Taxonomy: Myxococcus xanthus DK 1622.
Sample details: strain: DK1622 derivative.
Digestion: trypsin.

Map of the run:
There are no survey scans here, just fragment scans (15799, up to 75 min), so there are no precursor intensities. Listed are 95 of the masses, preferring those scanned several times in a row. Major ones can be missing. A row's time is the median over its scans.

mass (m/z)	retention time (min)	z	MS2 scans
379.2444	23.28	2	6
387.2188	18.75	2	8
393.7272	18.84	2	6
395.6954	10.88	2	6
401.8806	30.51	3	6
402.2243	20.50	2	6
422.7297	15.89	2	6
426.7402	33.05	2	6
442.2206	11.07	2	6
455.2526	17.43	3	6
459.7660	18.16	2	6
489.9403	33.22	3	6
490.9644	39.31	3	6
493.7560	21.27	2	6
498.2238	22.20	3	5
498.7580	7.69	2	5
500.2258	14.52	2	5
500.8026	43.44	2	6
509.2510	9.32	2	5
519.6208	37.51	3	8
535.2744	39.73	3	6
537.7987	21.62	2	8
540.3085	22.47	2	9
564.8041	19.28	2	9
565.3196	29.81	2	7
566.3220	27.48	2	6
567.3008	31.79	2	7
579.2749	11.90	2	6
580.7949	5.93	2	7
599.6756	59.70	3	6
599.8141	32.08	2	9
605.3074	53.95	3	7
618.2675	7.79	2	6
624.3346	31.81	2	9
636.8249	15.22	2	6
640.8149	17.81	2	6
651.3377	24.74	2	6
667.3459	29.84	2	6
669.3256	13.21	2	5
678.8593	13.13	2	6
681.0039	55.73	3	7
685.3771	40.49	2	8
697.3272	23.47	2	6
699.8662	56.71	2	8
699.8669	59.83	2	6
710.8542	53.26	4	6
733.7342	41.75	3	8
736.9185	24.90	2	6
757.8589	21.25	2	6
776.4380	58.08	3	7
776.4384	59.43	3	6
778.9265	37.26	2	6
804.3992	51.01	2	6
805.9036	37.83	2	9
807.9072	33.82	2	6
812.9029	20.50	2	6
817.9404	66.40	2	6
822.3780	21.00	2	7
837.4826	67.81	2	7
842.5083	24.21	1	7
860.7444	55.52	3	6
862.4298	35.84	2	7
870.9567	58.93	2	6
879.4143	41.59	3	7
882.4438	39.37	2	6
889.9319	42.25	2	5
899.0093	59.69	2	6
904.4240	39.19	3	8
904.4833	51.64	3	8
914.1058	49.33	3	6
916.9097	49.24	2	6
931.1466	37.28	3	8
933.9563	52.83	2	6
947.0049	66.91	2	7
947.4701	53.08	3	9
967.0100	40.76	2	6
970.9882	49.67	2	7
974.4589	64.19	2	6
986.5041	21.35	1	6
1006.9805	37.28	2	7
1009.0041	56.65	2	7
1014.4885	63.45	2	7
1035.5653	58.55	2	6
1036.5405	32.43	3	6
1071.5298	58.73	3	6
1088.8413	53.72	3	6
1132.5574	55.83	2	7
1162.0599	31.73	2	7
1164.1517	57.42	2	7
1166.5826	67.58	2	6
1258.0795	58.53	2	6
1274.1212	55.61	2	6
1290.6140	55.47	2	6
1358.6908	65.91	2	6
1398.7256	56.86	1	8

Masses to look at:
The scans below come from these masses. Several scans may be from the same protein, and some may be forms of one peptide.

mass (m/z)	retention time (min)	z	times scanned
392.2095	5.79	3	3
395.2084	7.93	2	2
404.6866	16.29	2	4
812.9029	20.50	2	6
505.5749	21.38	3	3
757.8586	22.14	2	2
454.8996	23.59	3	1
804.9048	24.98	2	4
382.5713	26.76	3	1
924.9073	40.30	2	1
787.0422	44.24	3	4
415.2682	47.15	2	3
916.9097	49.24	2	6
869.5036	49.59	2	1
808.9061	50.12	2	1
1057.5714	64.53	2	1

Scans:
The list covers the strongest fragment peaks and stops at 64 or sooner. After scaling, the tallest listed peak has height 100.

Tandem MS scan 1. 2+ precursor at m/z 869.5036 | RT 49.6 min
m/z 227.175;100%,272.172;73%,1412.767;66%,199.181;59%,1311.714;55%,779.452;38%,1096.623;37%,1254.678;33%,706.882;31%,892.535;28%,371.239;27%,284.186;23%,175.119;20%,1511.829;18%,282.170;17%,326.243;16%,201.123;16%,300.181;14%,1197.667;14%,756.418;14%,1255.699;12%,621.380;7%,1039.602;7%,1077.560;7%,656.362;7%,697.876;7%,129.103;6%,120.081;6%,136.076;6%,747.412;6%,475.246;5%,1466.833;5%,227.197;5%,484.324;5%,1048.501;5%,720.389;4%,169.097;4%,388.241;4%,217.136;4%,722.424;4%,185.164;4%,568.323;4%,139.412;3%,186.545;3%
Ion assignments:
175.119: y1
272.172: y2
371.239: y3
484.324: y4
621.380: y5
722.424: y6
779.452: y7
892.535: y8
1039.602: y9
1096.623: y10
1197.667: y11
1311.714: y13
656.362: y13(2+)
1412.767: y14
706.882: y14(2+)
1511.829: y15
756.418: y15(2+)
227.175: b2
326.243: b3
1254.678: b13
1466.833: b15
697.876: y14-H2O(2+)
747.412: y15-H2O(2+)
199.181: a2
201.123: int VT
120.081: F immonium
Top candidate: LLVTGGTGFLGTHLVPR, 99%
Protein: NAD dependent epimerase/dehydratase family protein (MXAN_1527, Q1DC44)

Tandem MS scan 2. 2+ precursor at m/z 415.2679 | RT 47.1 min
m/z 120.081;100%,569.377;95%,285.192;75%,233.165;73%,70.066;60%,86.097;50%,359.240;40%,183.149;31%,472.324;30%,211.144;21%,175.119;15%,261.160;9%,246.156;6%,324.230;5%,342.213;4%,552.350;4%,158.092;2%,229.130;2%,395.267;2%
Ion assignments:
175.119: y1
246.156: y2
359.240: y3
472.324: y4
569.377: y5
285.192: y5(2+)
261.160: b2
158.092: y1-NH3
229.130: y2-NH3
342.213: y3-NH3
552.350: y5-NH3
233.165: a2
183.149: int LP-CO
211.144: int LP
324.230: int LPL
395.267: int PLLA
70.066: P immonium
86.097: L/I immonium
120.081: F immonium
Top candidate: FLPLLAR, 99%
Protein: SGNH/GDSL hydrolase family protein (MXAN_0133, Q1DG08)

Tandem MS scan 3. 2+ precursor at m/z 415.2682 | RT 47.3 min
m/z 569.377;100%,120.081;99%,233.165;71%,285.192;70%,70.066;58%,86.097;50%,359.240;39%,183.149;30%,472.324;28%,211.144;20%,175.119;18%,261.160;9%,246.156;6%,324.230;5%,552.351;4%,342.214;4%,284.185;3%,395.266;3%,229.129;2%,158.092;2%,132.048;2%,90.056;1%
The same precursor as scan 2 and at about the same time. Recurring here: scan 2's b2, y1, y2, y3, y4, y5 and y5(2+).
Ion assignments:
175.119: y1
246.156: y2
359.240: y3
472.324: y4
569.377: y5
285.192: y5(2+)
261.160: b2
158.092: y1-NH3
229.129: y2-NH3
342.214: y3-NH3
552.351: y5-NH3
233.165: a2
183.149: int LP-CO
211.144: int LP
324.230: int LPL
395.266: int PLLA
70.066: P immonium
86.097: L/I immonium
120.081: F immonium
Top candidate: FLPLLAR, 99%
Protein: SGNH/GDSL hydrolase family protein (MXAN_0133, Q1DG08)

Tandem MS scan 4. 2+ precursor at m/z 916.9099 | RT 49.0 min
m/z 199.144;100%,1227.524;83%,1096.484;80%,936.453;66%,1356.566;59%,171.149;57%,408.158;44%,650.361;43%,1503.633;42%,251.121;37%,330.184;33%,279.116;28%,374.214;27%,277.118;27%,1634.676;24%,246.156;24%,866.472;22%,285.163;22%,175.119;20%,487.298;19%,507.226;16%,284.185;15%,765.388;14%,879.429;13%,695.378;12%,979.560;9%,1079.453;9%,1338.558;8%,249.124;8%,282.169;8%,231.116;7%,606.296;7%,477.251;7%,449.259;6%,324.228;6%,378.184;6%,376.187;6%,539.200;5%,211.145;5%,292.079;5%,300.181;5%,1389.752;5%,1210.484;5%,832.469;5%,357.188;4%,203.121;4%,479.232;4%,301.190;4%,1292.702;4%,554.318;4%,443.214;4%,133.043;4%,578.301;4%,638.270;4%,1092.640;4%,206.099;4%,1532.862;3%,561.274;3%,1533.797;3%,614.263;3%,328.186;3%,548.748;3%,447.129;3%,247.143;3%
Ion assignments:
175.119: y1
246.156: y2
374.214: y3
487.298: y4
650.361: y5
765.388: y6
879.429: y7
936.453: y8
1096.484: y9
548.748: y9(2+)
1227.524: y10
614.263: y10(2+)
1356.566: y11
1503.633: y12
1634.676: y13
199.144: b2
330.184: b3
477.251: b4
606.296: b5
357.188: y3-NH3
1079.453: y9-NH3
1338.558: y11-H2O
171.149: a2
449.259: a4
578.301: a5
203.121: int VM-CO
231.116: int VM
249.124: int FE-CO
251.121: int MF-CO
277.118: int FE
279.116: int MF
292.079: int MC[Carbamidomethyl]
378.184: int VMF
408.158: int MFE
447.129: int C[Carbamidomethyl]GND
507.226: int VMFE
539.200: int MFEM
133.043: C(cam) immonium
Top candidate: VVMFEMC[Carbamidomethyl]GNDYLQAR, 99%
Protein: SGNH/GDSL hydrolase family protein (MXAN_0133, Q1DG08)

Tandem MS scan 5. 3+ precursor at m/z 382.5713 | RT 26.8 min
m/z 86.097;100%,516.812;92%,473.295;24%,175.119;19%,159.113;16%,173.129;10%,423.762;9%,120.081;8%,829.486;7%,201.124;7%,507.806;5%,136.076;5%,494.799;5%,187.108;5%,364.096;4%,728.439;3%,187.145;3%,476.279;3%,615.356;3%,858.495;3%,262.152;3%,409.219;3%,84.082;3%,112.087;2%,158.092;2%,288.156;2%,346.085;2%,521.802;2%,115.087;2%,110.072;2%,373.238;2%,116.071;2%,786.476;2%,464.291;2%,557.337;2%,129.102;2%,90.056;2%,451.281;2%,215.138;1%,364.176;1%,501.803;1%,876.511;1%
Ion assignments:
175.119: y1
476.279: y4
373.238: y6(2+)
423.762: y7(2+)
473.295: y8(2+)
516.812: y9(2+)
201.124: b2
158.092: y1-NH3
615.356: y5-NH3
728.439: y6-NH3
829.486: y7-NH3
464.291: y8-H2O(2+)
507.806: y9-H2O(2+)
173.129: a2
159.113: int SV-CO
187.108: int SV
187.145: int TL-CO
215.138: int TL
288.156: int SVT
86.097: L/I immonium
112.087: R-NH3 immonium
Top candidate: ISVTLRSTLR, 99%
Protein: SGNH/GDSL hydrolase family protein (MXAN_0133, Q1DG08)

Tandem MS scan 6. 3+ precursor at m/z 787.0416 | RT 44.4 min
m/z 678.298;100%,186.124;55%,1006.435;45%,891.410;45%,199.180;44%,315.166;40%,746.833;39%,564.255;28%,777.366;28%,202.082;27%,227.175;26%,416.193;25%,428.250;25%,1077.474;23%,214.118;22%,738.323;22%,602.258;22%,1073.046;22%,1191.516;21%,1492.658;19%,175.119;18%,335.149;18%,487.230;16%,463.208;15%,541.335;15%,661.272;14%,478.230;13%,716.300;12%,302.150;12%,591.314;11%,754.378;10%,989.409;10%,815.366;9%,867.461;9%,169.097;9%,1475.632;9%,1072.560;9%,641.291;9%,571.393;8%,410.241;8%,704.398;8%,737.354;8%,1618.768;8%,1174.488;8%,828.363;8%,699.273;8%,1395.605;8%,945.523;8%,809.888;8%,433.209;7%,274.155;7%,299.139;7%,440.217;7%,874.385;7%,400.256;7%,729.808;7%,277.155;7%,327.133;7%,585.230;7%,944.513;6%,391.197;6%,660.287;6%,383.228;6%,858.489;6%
Ion assignments:
175.119: y1
335.149: y2
463.208: y3
564.255: y4
678.298: y5
777.366: y6
891.410: y7
1006.435: y8
1077.474: y9
1191.516: y10
1395.605: y12
1492.658: y13
746.833: y13(2+)
828.363: y14(2+)
227.175: b2
428.250: b4
541.335: b5
704.398: b6
867.461: b7
660.287: y5-H2O
661.272: y5-NH3
874.385: y7-NH3
989.409: y8-NH3
1174.488: y10-NH3
1475.632: y13-NH3
738.323: y13-NH3(2+)
410.241: b4-H2O
199.180: a2
400.256: a4
186.124: int NV-CO
202.082: int SN
214.118: int NV
277.155: int IY
299.139: int YY-CO
302.150: int PGF
315.166: int ISN
327.133: int YY
391.197: int NIY
416.193: int PGFN
440.217: int IYY
478.230: int SNIY
487.230: int PGFNA
602.258: int PGFNAD
Top candidate: IISNIYYPGFNADNVNTQC[Carbamidomethyl]R, 99%
Protein: SGNH/GDSL hydrolase family protein (MXAN_0133, Q1DG08)

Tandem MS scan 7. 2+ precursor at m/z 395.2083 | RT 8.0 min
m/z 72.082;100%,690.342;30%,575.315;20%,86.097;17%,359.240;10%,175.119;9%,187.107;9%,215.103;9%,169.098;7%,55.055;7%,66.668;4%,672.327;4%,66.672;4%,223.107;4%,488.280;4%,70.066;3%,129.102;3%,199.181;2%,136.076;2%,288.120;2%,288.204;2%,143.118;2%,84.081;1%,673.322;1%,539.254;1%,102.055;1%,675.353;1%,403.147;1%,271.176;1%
Ion assignments:
175.119: y1
288.204: y2
359.240: y3
488.280: y4
575.315: y5
690.342: y6
215.103: b2
271.176: y2-NH3
672.327: y6-H2O
673.322: y6-NH3
187.107: a2
288.120: int SEA
403.147: int DSEA
72.082: V immonium
86.097: L/I immonium
102.055: E immonium
Top candidate: VDSEAIR, 90%; or VDSEALR, 5%
Protein: SGNH/GDSL hydrolase family protein (MXAN_0133, Q1DG08)

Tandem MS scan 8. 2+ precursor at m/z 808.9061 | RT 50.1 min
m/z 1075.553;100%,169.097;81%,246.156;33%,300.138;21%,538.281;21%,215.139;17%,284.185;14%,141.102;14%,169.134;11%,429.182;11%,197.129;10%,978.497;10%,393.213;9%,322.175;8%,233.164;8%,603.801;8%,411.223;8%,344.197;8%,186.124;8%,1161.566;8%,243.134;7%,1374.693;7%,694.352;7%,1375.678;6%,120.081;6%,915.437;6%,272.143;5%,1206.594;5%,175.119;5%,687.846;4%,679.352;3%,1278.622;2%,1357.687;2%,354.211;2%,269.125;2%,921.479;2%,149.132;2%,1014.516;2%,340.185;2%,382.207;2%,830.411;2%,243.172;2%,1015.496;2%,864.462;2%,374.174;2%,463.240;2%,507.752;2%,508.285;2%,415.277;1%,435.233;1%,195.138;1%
Ion assignments:
175.119: y1
246.156: y2
694.352: y6
864.462: y8
921.479: y9
978.497: y10
1075.553: y11
538.281: y11(2+)
1206.594: y12
603.801: y12(2+)
1374.693: y14
687.846: y14(2+)
243.134: b2
340.185: b3
411.223: b4
322.175: b3-H2O
393.213: b4-H2O
215.139: a2
141.102: int PA-CO
169.097: int PA
269.125: int PGGG
300.138: int PAM
382.207: int PGGGI
120.081: F immonium
Top candidate: EIPAMPGGGISFVDAR, 50%; or ELPAMPGGGISFVDAR, 50%
Protein: NAD dependent epimerase/dehydratase family protein (MXAN_1527, Q1DC44)

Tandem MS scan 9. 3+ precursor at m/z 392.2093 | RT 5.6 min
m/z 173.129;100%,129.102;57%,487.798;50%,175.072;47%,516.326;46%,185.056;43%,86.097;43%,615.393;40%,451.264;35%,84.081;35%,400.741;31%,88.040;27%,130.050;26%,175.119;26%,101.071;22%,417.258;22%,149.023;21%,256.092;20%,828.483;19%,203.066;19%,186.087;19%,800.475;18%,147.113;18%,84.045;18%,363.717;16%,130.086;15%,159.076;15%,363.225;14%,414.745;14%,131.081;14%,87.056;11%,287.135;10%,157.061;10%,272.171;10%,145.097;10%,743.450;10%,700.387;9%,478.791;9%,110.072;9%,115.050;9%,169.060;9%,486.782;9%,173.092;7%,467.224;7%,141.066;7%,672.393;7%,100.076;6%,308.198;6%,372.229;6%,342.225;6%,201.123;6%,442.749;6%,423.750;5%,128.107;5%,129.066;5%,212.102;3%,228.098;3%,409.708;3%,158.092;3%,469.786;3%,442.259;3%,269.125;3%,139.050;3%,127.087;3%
Ion assignments:
175.119: y1
417.258: y3
516.326: y4
615.393: y5
308.198: y5(2+)
743.450: y6
372.229: y6(2+)
800.475: y7
400.741: y7(2+)
451.264: y8(2+)
486.782: y9(2+)
203.066: b2
158.092: y1-NH3
363.717: y6-NH3(2+)
442.259: y8-H2O(2+)
442.749: y8-NH3(2+)
185.056: b2-H2O
256.092: b3-H2O
88.040: a1
175.072: a2
269.125: int TGQ-H2O
287.135: int TGQ
84.045: Q-NH3 immonium
84.081: K-NH3 immonium
87.056: N immonium
101.071: Q immonium
Top candidate: DSATGQVVNKR, 99%
Protein: SGNH/GDSL hydrolase family protein (MXAN_0133, Q1DG08)

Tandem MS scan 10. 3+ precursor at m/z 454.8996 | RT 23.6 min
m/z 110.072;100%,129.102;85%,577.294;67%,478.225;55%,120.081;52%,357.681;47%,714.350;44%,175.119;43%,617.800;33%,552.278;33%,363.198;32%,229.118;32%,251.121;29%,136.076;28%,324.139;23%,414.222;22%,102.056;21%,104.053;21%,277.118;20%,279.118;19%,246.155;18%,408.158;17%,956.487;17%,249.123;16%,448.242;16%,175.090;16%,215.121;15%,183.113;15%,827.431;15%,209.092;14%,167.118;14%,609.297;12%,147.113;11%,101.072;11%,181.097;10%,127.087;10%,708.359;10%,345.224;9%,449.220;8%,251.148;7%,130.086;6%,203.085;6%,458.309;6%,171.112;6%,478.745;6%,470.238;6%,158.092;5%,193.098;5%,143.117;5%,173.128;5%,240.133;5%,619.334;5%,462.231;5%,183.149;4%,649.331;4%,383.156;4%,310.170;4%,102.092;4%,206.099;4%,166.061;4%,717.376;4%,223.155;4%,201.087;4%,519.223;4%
Ion assignments:
175.119: y1
363.198: y3
478.225: y4
577.294: y5
714.350: y6
357.681: y6(2+)
827.431: y7
414.222: y7(2+)
956.487: y8
478.745: y8(2+)
552.278: y9(2+)
617.800: y10(2+)
649.331: b5
158.092: y1-NH3
519.223: b4-NH3
449.220: p-NH3(3+)
223.155: int LH-CO
249.123: int FE-CO
251.121: int MF-CO
251.148: int LH
277.118: int FE
279.118: int MF
408.158: int MFE
102.056: E immonium
104.053: M immonium
110.072: H immonium
120.081: F immonium
Top candidate: KMFELHVDSTR, 99%
Protein: NAD dependent epimerase/dehydratase family protein (MXAN_1527, Q1DC44)

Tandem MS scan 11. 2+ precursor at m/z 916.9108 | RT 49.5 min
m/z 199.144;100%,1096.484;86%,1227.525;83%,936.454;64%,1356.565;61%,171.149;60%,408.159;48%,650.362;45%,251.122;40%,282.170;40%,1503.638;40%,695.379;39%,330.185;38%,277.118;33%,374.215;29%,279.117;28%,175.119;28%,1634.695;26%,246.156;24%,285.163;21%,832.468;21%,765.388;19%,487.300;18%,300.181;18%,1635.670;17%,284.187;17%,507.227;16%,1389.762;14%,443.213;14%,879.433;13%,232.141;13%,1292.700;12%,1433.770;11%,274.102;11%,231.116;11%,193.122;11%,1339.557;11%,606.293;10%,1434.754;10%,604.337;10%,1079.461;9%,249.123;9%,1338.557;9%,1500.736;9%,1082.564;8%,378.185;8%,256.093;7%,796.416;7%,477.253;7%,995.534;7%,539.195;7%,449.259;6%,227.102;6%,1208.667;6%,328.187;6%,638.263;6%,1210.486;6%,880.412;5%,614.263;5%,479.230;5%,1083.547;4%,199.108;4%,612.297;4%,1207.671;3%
Same precursor as scan 4 and at about the same time. Shared peaks include scan 4's y6, y7, y8, y9, y10, y10(2+), y11 and y12.
Ion assignments:
175.119: y1
246.156: y2
374.215: y3
487.300: y4
650.362: y5
765.388: y6
879.433: y7
936.454: y8
1096.484: y9
1227.525: y10
614.263: y10(2+)
1356.565: y11
1503.638: y12
199.144: b2
330.185: b3
477.253: b4
606.293: b5
1079.461: y9-NH3
1338.557: y11-H2O
171.149: a2
449.259: a4
231.116: int VM
249.123: int FE-CO
251.122: int MF-CO
277.118: int FE
279.117: int MF
378.185: int VMF
408.159: int MFE
507.227: int VMFE
1339.557: y11-H2O 13C
Top candidate: VVMFEMC[Carbamidomethyl]GNDYLQAR, 99%
Protein: SGNH/GDSL hydrolase family protein (MXAN_0133, Q1DG08)

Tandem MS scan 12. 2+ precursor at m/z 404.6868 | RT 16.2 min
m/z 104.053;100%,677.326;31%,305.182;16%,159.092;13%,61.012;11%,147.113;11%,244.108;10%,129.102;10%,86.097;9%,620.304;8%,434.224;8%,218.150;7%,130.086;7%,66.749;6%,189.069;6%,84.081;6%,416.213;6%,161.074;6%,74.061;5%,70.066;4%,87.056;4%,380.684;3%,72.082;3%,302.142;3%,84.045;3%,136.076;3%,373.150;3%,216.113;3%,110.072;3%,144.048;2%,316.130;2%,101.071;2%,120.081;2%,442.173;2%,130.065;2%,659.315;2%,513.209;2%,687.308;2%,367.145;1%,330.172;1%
Ion assignments:
147.113: y1
218.150: y2
305.182: y3
434.224: y4
620.304: y5
677.326: y6
189.069: b2
129.102: y1-H2O
130.086: y1-NH3
416.213: y4-H2O
302.142: y5-NH3(2+)
659.315: y6-H2O
161.074: a2
216.113: int GW-CO
244.108: int GW
316.130: int WE
373.150: int GWE
84.045: E-H2O immonium
84.081: K-NH3 immonium
104.053: M immonium
159.092: W immonium
Top candidate: MGWESAK, 99%
Protein: SGNH/GDSL hydrolase family protein (MXAN_0133, Q1DG08)

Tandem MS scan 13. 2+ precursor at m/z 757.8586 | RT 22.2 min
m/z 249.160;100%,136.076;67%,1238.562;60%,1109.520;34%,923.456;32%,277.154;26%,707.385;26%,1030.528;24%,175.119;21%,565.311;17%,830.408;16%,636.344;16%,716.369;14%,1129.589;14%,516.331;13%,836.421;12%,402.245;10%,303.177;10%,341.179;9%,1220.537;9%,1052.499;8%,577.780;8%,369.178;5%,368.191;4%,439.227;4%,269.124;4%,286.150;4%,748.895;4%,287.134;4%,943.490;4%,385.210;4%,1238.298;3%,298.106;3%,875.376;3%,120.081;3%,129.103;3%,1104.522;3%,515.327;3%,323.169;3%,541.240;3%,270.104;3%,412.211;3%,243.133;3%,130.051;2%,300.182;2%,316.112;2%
Ion assignments:
175.119: y1
303.177: y2
402.245: y3
565.311: y4
636.344: y5
707.385: y6
836.421: y7
923.456: y8
1052.499: y9
1109.520: y10
1238.562: y11
277.154: b2
286.150: y2-NH3
249.160: a2
243.133: int IE
316.112: int EGE
136.076: Y immonium
Top candidate: YIEGESEAAYVQR, 99%
Protein: SGNH/GDSL hydrolase family protein (MXAN_0133, Q1DG08)
Looks chimeric with: QGTVVSINPSTGAQR/2 at m/z 757.90, with b3 287.134, y7 716.369, y8 830.408, y9 943.490, y10 1030.528, y11 1129.589

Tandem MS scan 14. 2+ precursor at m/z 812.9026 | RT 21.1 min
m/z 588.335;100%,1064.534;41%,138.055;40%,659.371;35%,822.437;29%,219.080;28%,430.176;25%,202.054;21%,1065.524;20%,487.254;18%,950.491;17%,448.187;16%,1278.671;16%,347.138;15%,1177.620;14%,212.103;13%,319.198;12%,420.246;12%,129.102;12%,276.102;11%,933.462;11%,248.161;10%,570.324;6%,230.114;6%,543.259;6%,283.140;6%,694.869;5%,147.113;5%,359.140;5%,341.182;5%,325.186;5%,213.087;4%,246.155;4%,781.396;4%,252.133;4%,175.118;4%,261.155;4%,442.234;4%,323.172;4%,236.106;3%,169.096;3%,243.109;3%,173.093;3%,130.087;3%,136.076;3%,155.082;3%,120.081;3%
Ion assignments:
147.113: y1
248.161: y2
319.198: y3
420.246: y4
588.335: y6
659.371: y7
822.437: y8
950.491: y9
1064.534: y10
1177.620: y11
1278.671: y12
219.080: b2
347.138: b3
448.187: b4
129.102: y1-H2O
130.087: y1-NH3
570.324: y6-H2O
933.462: y9-NH3
694.869: y13-H2O(2+)
155.082: b2-CH4SO
283.140: b3-CH4SO
430.176: b4-H2O
543.259: b5-H2O
169.096: int AP
173.093: int AT
212.103: int QT-H2O
230.114: int QT
243.109: int NQ
276.102: int M[Oxidation]Q
341.182: int APAT
136.076: Y immonium
Top candidate: AM[Oxidation]QTINQYAPATATK, 99%
Protein: SGNH/GDSL hydrolase family protein (MXAN_0133, Q1DG08)

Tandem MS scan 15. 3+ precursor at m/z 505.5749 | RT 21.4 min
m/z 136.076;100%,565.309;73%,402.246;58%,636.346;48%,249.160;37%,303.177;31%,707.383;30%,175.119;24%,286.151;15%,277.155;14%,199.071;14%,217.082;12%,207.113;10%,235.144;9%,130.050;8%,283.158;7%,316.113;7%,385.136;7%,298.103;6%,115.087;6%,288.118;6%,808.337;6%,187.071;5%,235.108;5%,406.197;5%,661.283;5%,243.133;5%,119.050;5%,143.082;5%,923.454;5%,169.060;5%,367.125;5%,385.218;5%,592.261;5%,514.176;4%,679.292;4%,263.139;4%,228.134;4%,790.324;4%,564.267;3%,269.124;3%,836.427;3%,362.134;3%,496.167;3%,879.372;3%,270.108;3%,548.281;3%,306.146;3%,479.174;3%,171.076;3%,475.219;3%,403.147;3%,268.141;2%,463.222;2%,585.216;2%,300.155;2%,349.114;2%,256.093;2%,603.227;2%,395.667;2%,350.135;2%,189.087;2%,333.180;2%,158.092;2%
The same neutral mass as scan 13, in a different charge state. The peaks in common include scan 13's y1, y2, y3, y4, y5, y6, y7 and y8.
Ion assignments:
175.119: y1
303.177: y2
402.246: y3
565.309: y4
283.158: y4(2+)
636.346: y5
707.383: y6
836.427: y7
923.454: y8
277.155: b2
406.197: b3
463.222: b4
592.261: b5
679.292: b6
808.337: b7
879.372: b8
158.092: y1-NH3
286.151: y2-NH3
385.218: y3-NH3
548.281: y4-NH3
661.283: b6-H2O
790.324: b7-H2O
249.160: a2
564.267: a5
115.087: int AA-CO
143.082: int AA
169.060: int EG-H2O
187.071: int EG
189.087: int ES-CO
199.071: int ES-H2O
207.113: int AY-CO
217.082: int ES
228.134: int VQ
235.108: int AY
235.144: int YV-CO
243.133: int IE
263.139: int YV
270.108: int SEA-H2O
288.118: int SEA
298.103: int EGE-H2O
300.155: int IEG
306.146: int AAY
316.113: int EGE
403.147: int EGES
136.076: Y immonium
Top candidate: YIEGESEAAYVQR, 99%
Protein: SGNH/GDSL hydrolase family protein (MXAN_0133, Q1DG08)

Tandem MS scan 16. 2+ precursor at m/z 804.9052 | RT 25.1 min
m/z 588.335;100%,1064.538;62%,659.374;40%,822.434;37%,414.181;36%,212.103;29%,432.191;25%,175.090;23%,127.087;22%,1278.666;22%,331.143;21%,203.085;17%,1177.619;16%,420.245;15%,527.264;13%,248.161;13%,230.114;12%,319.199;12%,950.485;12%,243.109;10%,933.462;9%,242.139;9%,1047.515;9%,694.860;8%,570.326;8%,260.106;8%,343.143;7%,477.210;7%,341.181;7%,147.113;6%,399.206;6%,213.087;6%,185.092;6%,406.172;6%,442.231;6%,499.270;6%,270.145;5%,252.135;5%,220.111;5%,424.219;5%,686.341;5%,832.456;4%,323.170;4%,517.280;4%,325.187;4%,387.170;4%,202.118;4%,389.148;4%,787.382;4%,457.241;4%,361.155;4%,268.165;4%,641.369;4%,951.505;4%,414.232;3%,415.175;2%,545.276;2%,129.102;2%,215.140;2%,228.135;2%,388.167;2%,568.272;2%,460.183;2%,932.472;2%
Relative to scan 14, this peptide measures about 15.99 Da lighter. Recurring here: that scan's y3, y4, y6, y7, y8, y10, y11 and y12. Moved by the same mass: scan 14's b2 to 203.085, b3 to 331.143, b4 to 432.191.
Ion assignments:
147.113: y1
248.161: y2
319.199: y3
420.245: y4
588.335: y6
659.374: y7
822.434: y8
1064.538: y10
1177.619: y11
1278.666: y12
203.085: b2
331.143: b3
432.191: b4
545.276: b5
787.382: b7
129.102: y1-H2O
570.326: y6-H2O
933.462: y9-NH3
1047.515: y10-NH3
694.860: y13-H2O(2+)
414.181: b4-H2O
527.264: b5-H2O
175.090: a2
517.280: a5
202.118: int QT-CO
212.103: int QT-H2O
215.140: int TI
228.135: int IN
230.114: int QT
243.109: int NQ
252.135: int PAT-H2O
260.106: int MQ
270.145: int PAT
341.181: int APAT
343.143: int MQT-H2O
361.155: int MQT
406.172: int NQY
442.231: int PATAT
457.241: int QTIN
477.210: int NQYA
Top candidate: AMQTINQYAPATATK, 99%
Protein: SGNH/GDSL hydrolase family protein (MXAN_0133, Q1DG08)

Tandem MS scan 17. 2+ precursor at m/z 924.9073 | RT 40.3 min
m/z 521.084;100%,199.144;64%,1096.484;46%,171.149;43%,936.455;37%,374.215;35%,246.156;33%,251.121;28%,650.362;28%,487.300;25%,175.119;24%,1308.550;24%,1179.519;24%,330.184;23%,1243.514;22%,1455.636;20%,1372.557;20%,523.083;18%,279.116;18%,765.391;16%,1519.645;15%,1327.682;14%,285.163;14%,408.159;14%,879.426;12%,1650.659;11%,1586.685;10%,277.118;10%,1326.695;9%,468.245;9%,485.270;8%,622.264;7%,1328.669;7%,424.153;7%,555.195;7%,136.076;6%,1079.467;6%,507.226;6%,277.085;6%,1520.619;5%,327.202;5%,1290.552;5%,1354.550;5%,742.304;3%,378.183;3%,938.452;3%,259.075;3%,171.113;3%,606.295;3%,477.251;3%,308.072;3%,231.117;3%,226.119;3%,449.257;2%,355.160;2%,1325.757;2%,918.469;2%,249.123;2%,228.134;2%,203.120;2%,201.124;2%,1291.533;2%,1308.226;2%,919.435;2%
Against scan 11, this peptide measures about 15.99 Da heavier. Recurring here: scan 11's y2, y3, y4, y5, y6, y7, y8 and y9. Moved by the same mass, divided by the ion's charge: scan 11's y10 to 1243.514, y10(2+) to 622.264, y11 to 1372.557, y12 to 1519.645.
Ion assignments:
175.119: y1
246.156: y2
374.215: y3
487.300: y4
650.362: y5
765.391: y6
879.426: y7
936.455: y8
1096.484: y9
1243.514: y10
622.264: y10(2+)
1372.557: y11
1519.645: y12
1650.659: y13
199.144: b2
330.184: b3
477.251: b4
606.295: b5
919.435: y8-NH3
1079.467: y9-NH3
1179.519: y10-CH4SO
1354.550: y11-H2O
1455.636: y12-CH4SO
171.149: a2
449.257: a4
203.120: int VM-CO
231.117: int VM
249.123: int FE-CO
251.121: int MF-CO
259.075: int EM[Oxidation]-H2O
277.085: int EM[Oxidation]
277.118: int FE
279.116: int MF
308.072: int M[Oxidation]C[Carbamidomethyl]
378.183: int VMF
408.159: int MFE
424.153: int FEM[Oxidation]
507.226: int VMFE
555.195: int MFEM[Oxidation]
136.076: Y immonium
Top candidate: VVMFEM[Oxidation]C[Carbamidomethyl]GNDYLQAR, 99%
Protein: SGNH/GDSL hydrolase family protein (MXAN_0133, Q1DG08)

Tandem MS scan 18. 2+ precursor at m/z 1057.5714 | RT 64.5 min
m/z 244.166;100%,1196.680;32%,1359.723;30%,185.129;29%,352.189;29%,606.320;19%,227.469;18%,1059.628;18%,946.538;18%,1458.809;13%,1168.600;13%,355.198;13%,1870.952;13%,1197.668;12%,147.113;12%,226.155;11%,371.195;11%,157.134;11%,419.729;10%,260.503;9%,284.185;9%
Ion assignments:
147.113: y1
244.166: y2
606.320: y5
946.538: y9
1059.628: y10
1196.680: y11
1458.809: y13
185.129: b2
371.195: b4
1168.600: b11
1870.952: b18
226.155: y2-H2O
355.198: y3-NH3
157.134: a2
Top candidate: ALEGVDAVYHLAGLVSFQPK, 99%
Protein: NAD dependent epimerase/dehydratase family protein (MXAN_1527, Q1DC44)

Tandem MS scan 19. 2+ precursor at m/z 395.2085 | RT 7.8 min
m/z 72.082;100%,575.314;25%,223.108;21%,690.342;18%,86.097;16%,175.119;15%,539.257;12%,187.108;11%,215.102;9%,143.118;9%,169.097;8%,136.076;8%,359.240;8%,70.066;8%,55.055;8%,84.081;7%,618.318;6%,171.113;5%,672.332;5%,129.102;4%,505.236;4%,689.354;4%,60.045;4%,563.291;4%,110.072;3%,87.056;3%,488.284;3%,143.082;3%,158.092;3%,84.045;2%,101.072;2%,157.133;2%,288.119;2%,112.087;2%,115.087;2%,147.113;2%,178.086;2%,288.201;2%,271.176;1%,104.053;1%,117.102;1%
Same precursor as scan 7 and at about the same time. Recurring here: that scan's b2, y1, y2, y3, y4, y5 and y6.
Ion assignments:
175.119: y1
288.201: y2
359.240: y3
488.284: y4
575.314: y5
690.342: y6
215.102: b2
158.092: y1-NH3
271.176: y2-NH3
672.332: y6-H2O
187.108: a2
288.119: int SEA
60.045: S immonium
72.082: V immonium
84.045: E-H2O immonium
86.097: L/I immonium
112.087: R-NH3 immonium
Top candidate: VDSEAIR, 90%; or VDSEALR, 5%
Protein: SGNH/GDSL hydrolase family protein (MXAN_0133, Q1DG08)

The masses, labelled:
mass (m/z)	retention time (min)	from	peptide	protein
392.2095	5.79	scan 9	DSATGQVVNKR	SGNH/GDSL hydrolase family protein (Q1DG08)
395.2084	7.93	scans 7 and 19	VDSEAIR	SGNH/GDSL hydrolase family protein (Q1DG08)
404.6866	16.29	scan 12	MGWESAK	SGNH/GDSL hydrolase family protein (Q1DG08)
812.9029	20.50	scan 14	AM[Oxidation]QTINQYAPATATK	SGNH/GDSL hydrolase family protein (Q1DG08)
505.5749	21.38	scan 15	YIEGESEAAYVQR	SGNH/GDSL hydrolase family protein (Q1DG08)
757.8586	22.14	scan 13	YIEGESEAAYVQR	SGNH/GDSL hydrolase family protein (Q1DG08)
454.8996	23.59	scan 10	KMFELHVDSTR	NAD dependent epimerase/dehydratase family protein (Q1DC44)
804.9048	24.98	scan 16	AMQTINQYAPATATK	SGNH/GDSL hydrolase family protein (Q1DG08)
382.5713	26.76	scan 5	ISVTLRSTLR	SGNH/GDSL hydrolase family protein (Q1DG08)
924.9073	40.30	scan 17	VVMFEM[Oxidation]C[Carbamidomethyl]GNDYLQAR	SGNH/GDSL hydrolase family protein (Q1DG08)
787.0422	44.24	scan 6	IISNIYYPGFNADNVNTQC[Carbamidomethyl]R	SGNH/GDSL hydrolase family protein (Q1DG08)
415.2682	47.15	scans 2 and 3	FLPLLAR	SGNH/GDSL hydrolase family protein (Q1DG08)
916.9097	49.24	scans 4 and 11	VVMFEMC[Carbamidomethyl]GNDYLQAR	SGNH/GDSL hydrolase family protein (Q1DG08)
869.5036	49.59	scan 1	LLVTGGTGFLGTHLVPR	NAD dependent epimerase/dehydratase family protein (Q1DC44)
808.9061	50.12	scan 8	EIPAMPGGGISFVDAR (I or L uncertain)	NAD dependent epimerase/dehydratase family protein (Q1DC44)
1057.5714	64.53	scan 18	ALEGVDAVYHLAGLVSFQPK	NAD dependent epimerase/dehydratase family protein (Q1DC44)

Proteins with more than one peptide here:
- Scans 1, 8, 10 and 18: 4 peptides of NAD dependent epimerase/dehydratase family protein (MXAN_1527, Q1DC44). These scans cover residues 3-19, 59-78, 82-92 and 191-206 of its 342 residues.
- Scans 2, 3, 4, 5, 6, 7, 9, 11, 12, 13, 14, 15, 16, 17 and 19: 9 peptides of SGNH/GDSL hydrolase family protein (MXAN_0133, Q1DG08). These scans cover residues 122-136, 165-210, 213-219, 255-284 and 338-344 of its 350 residues.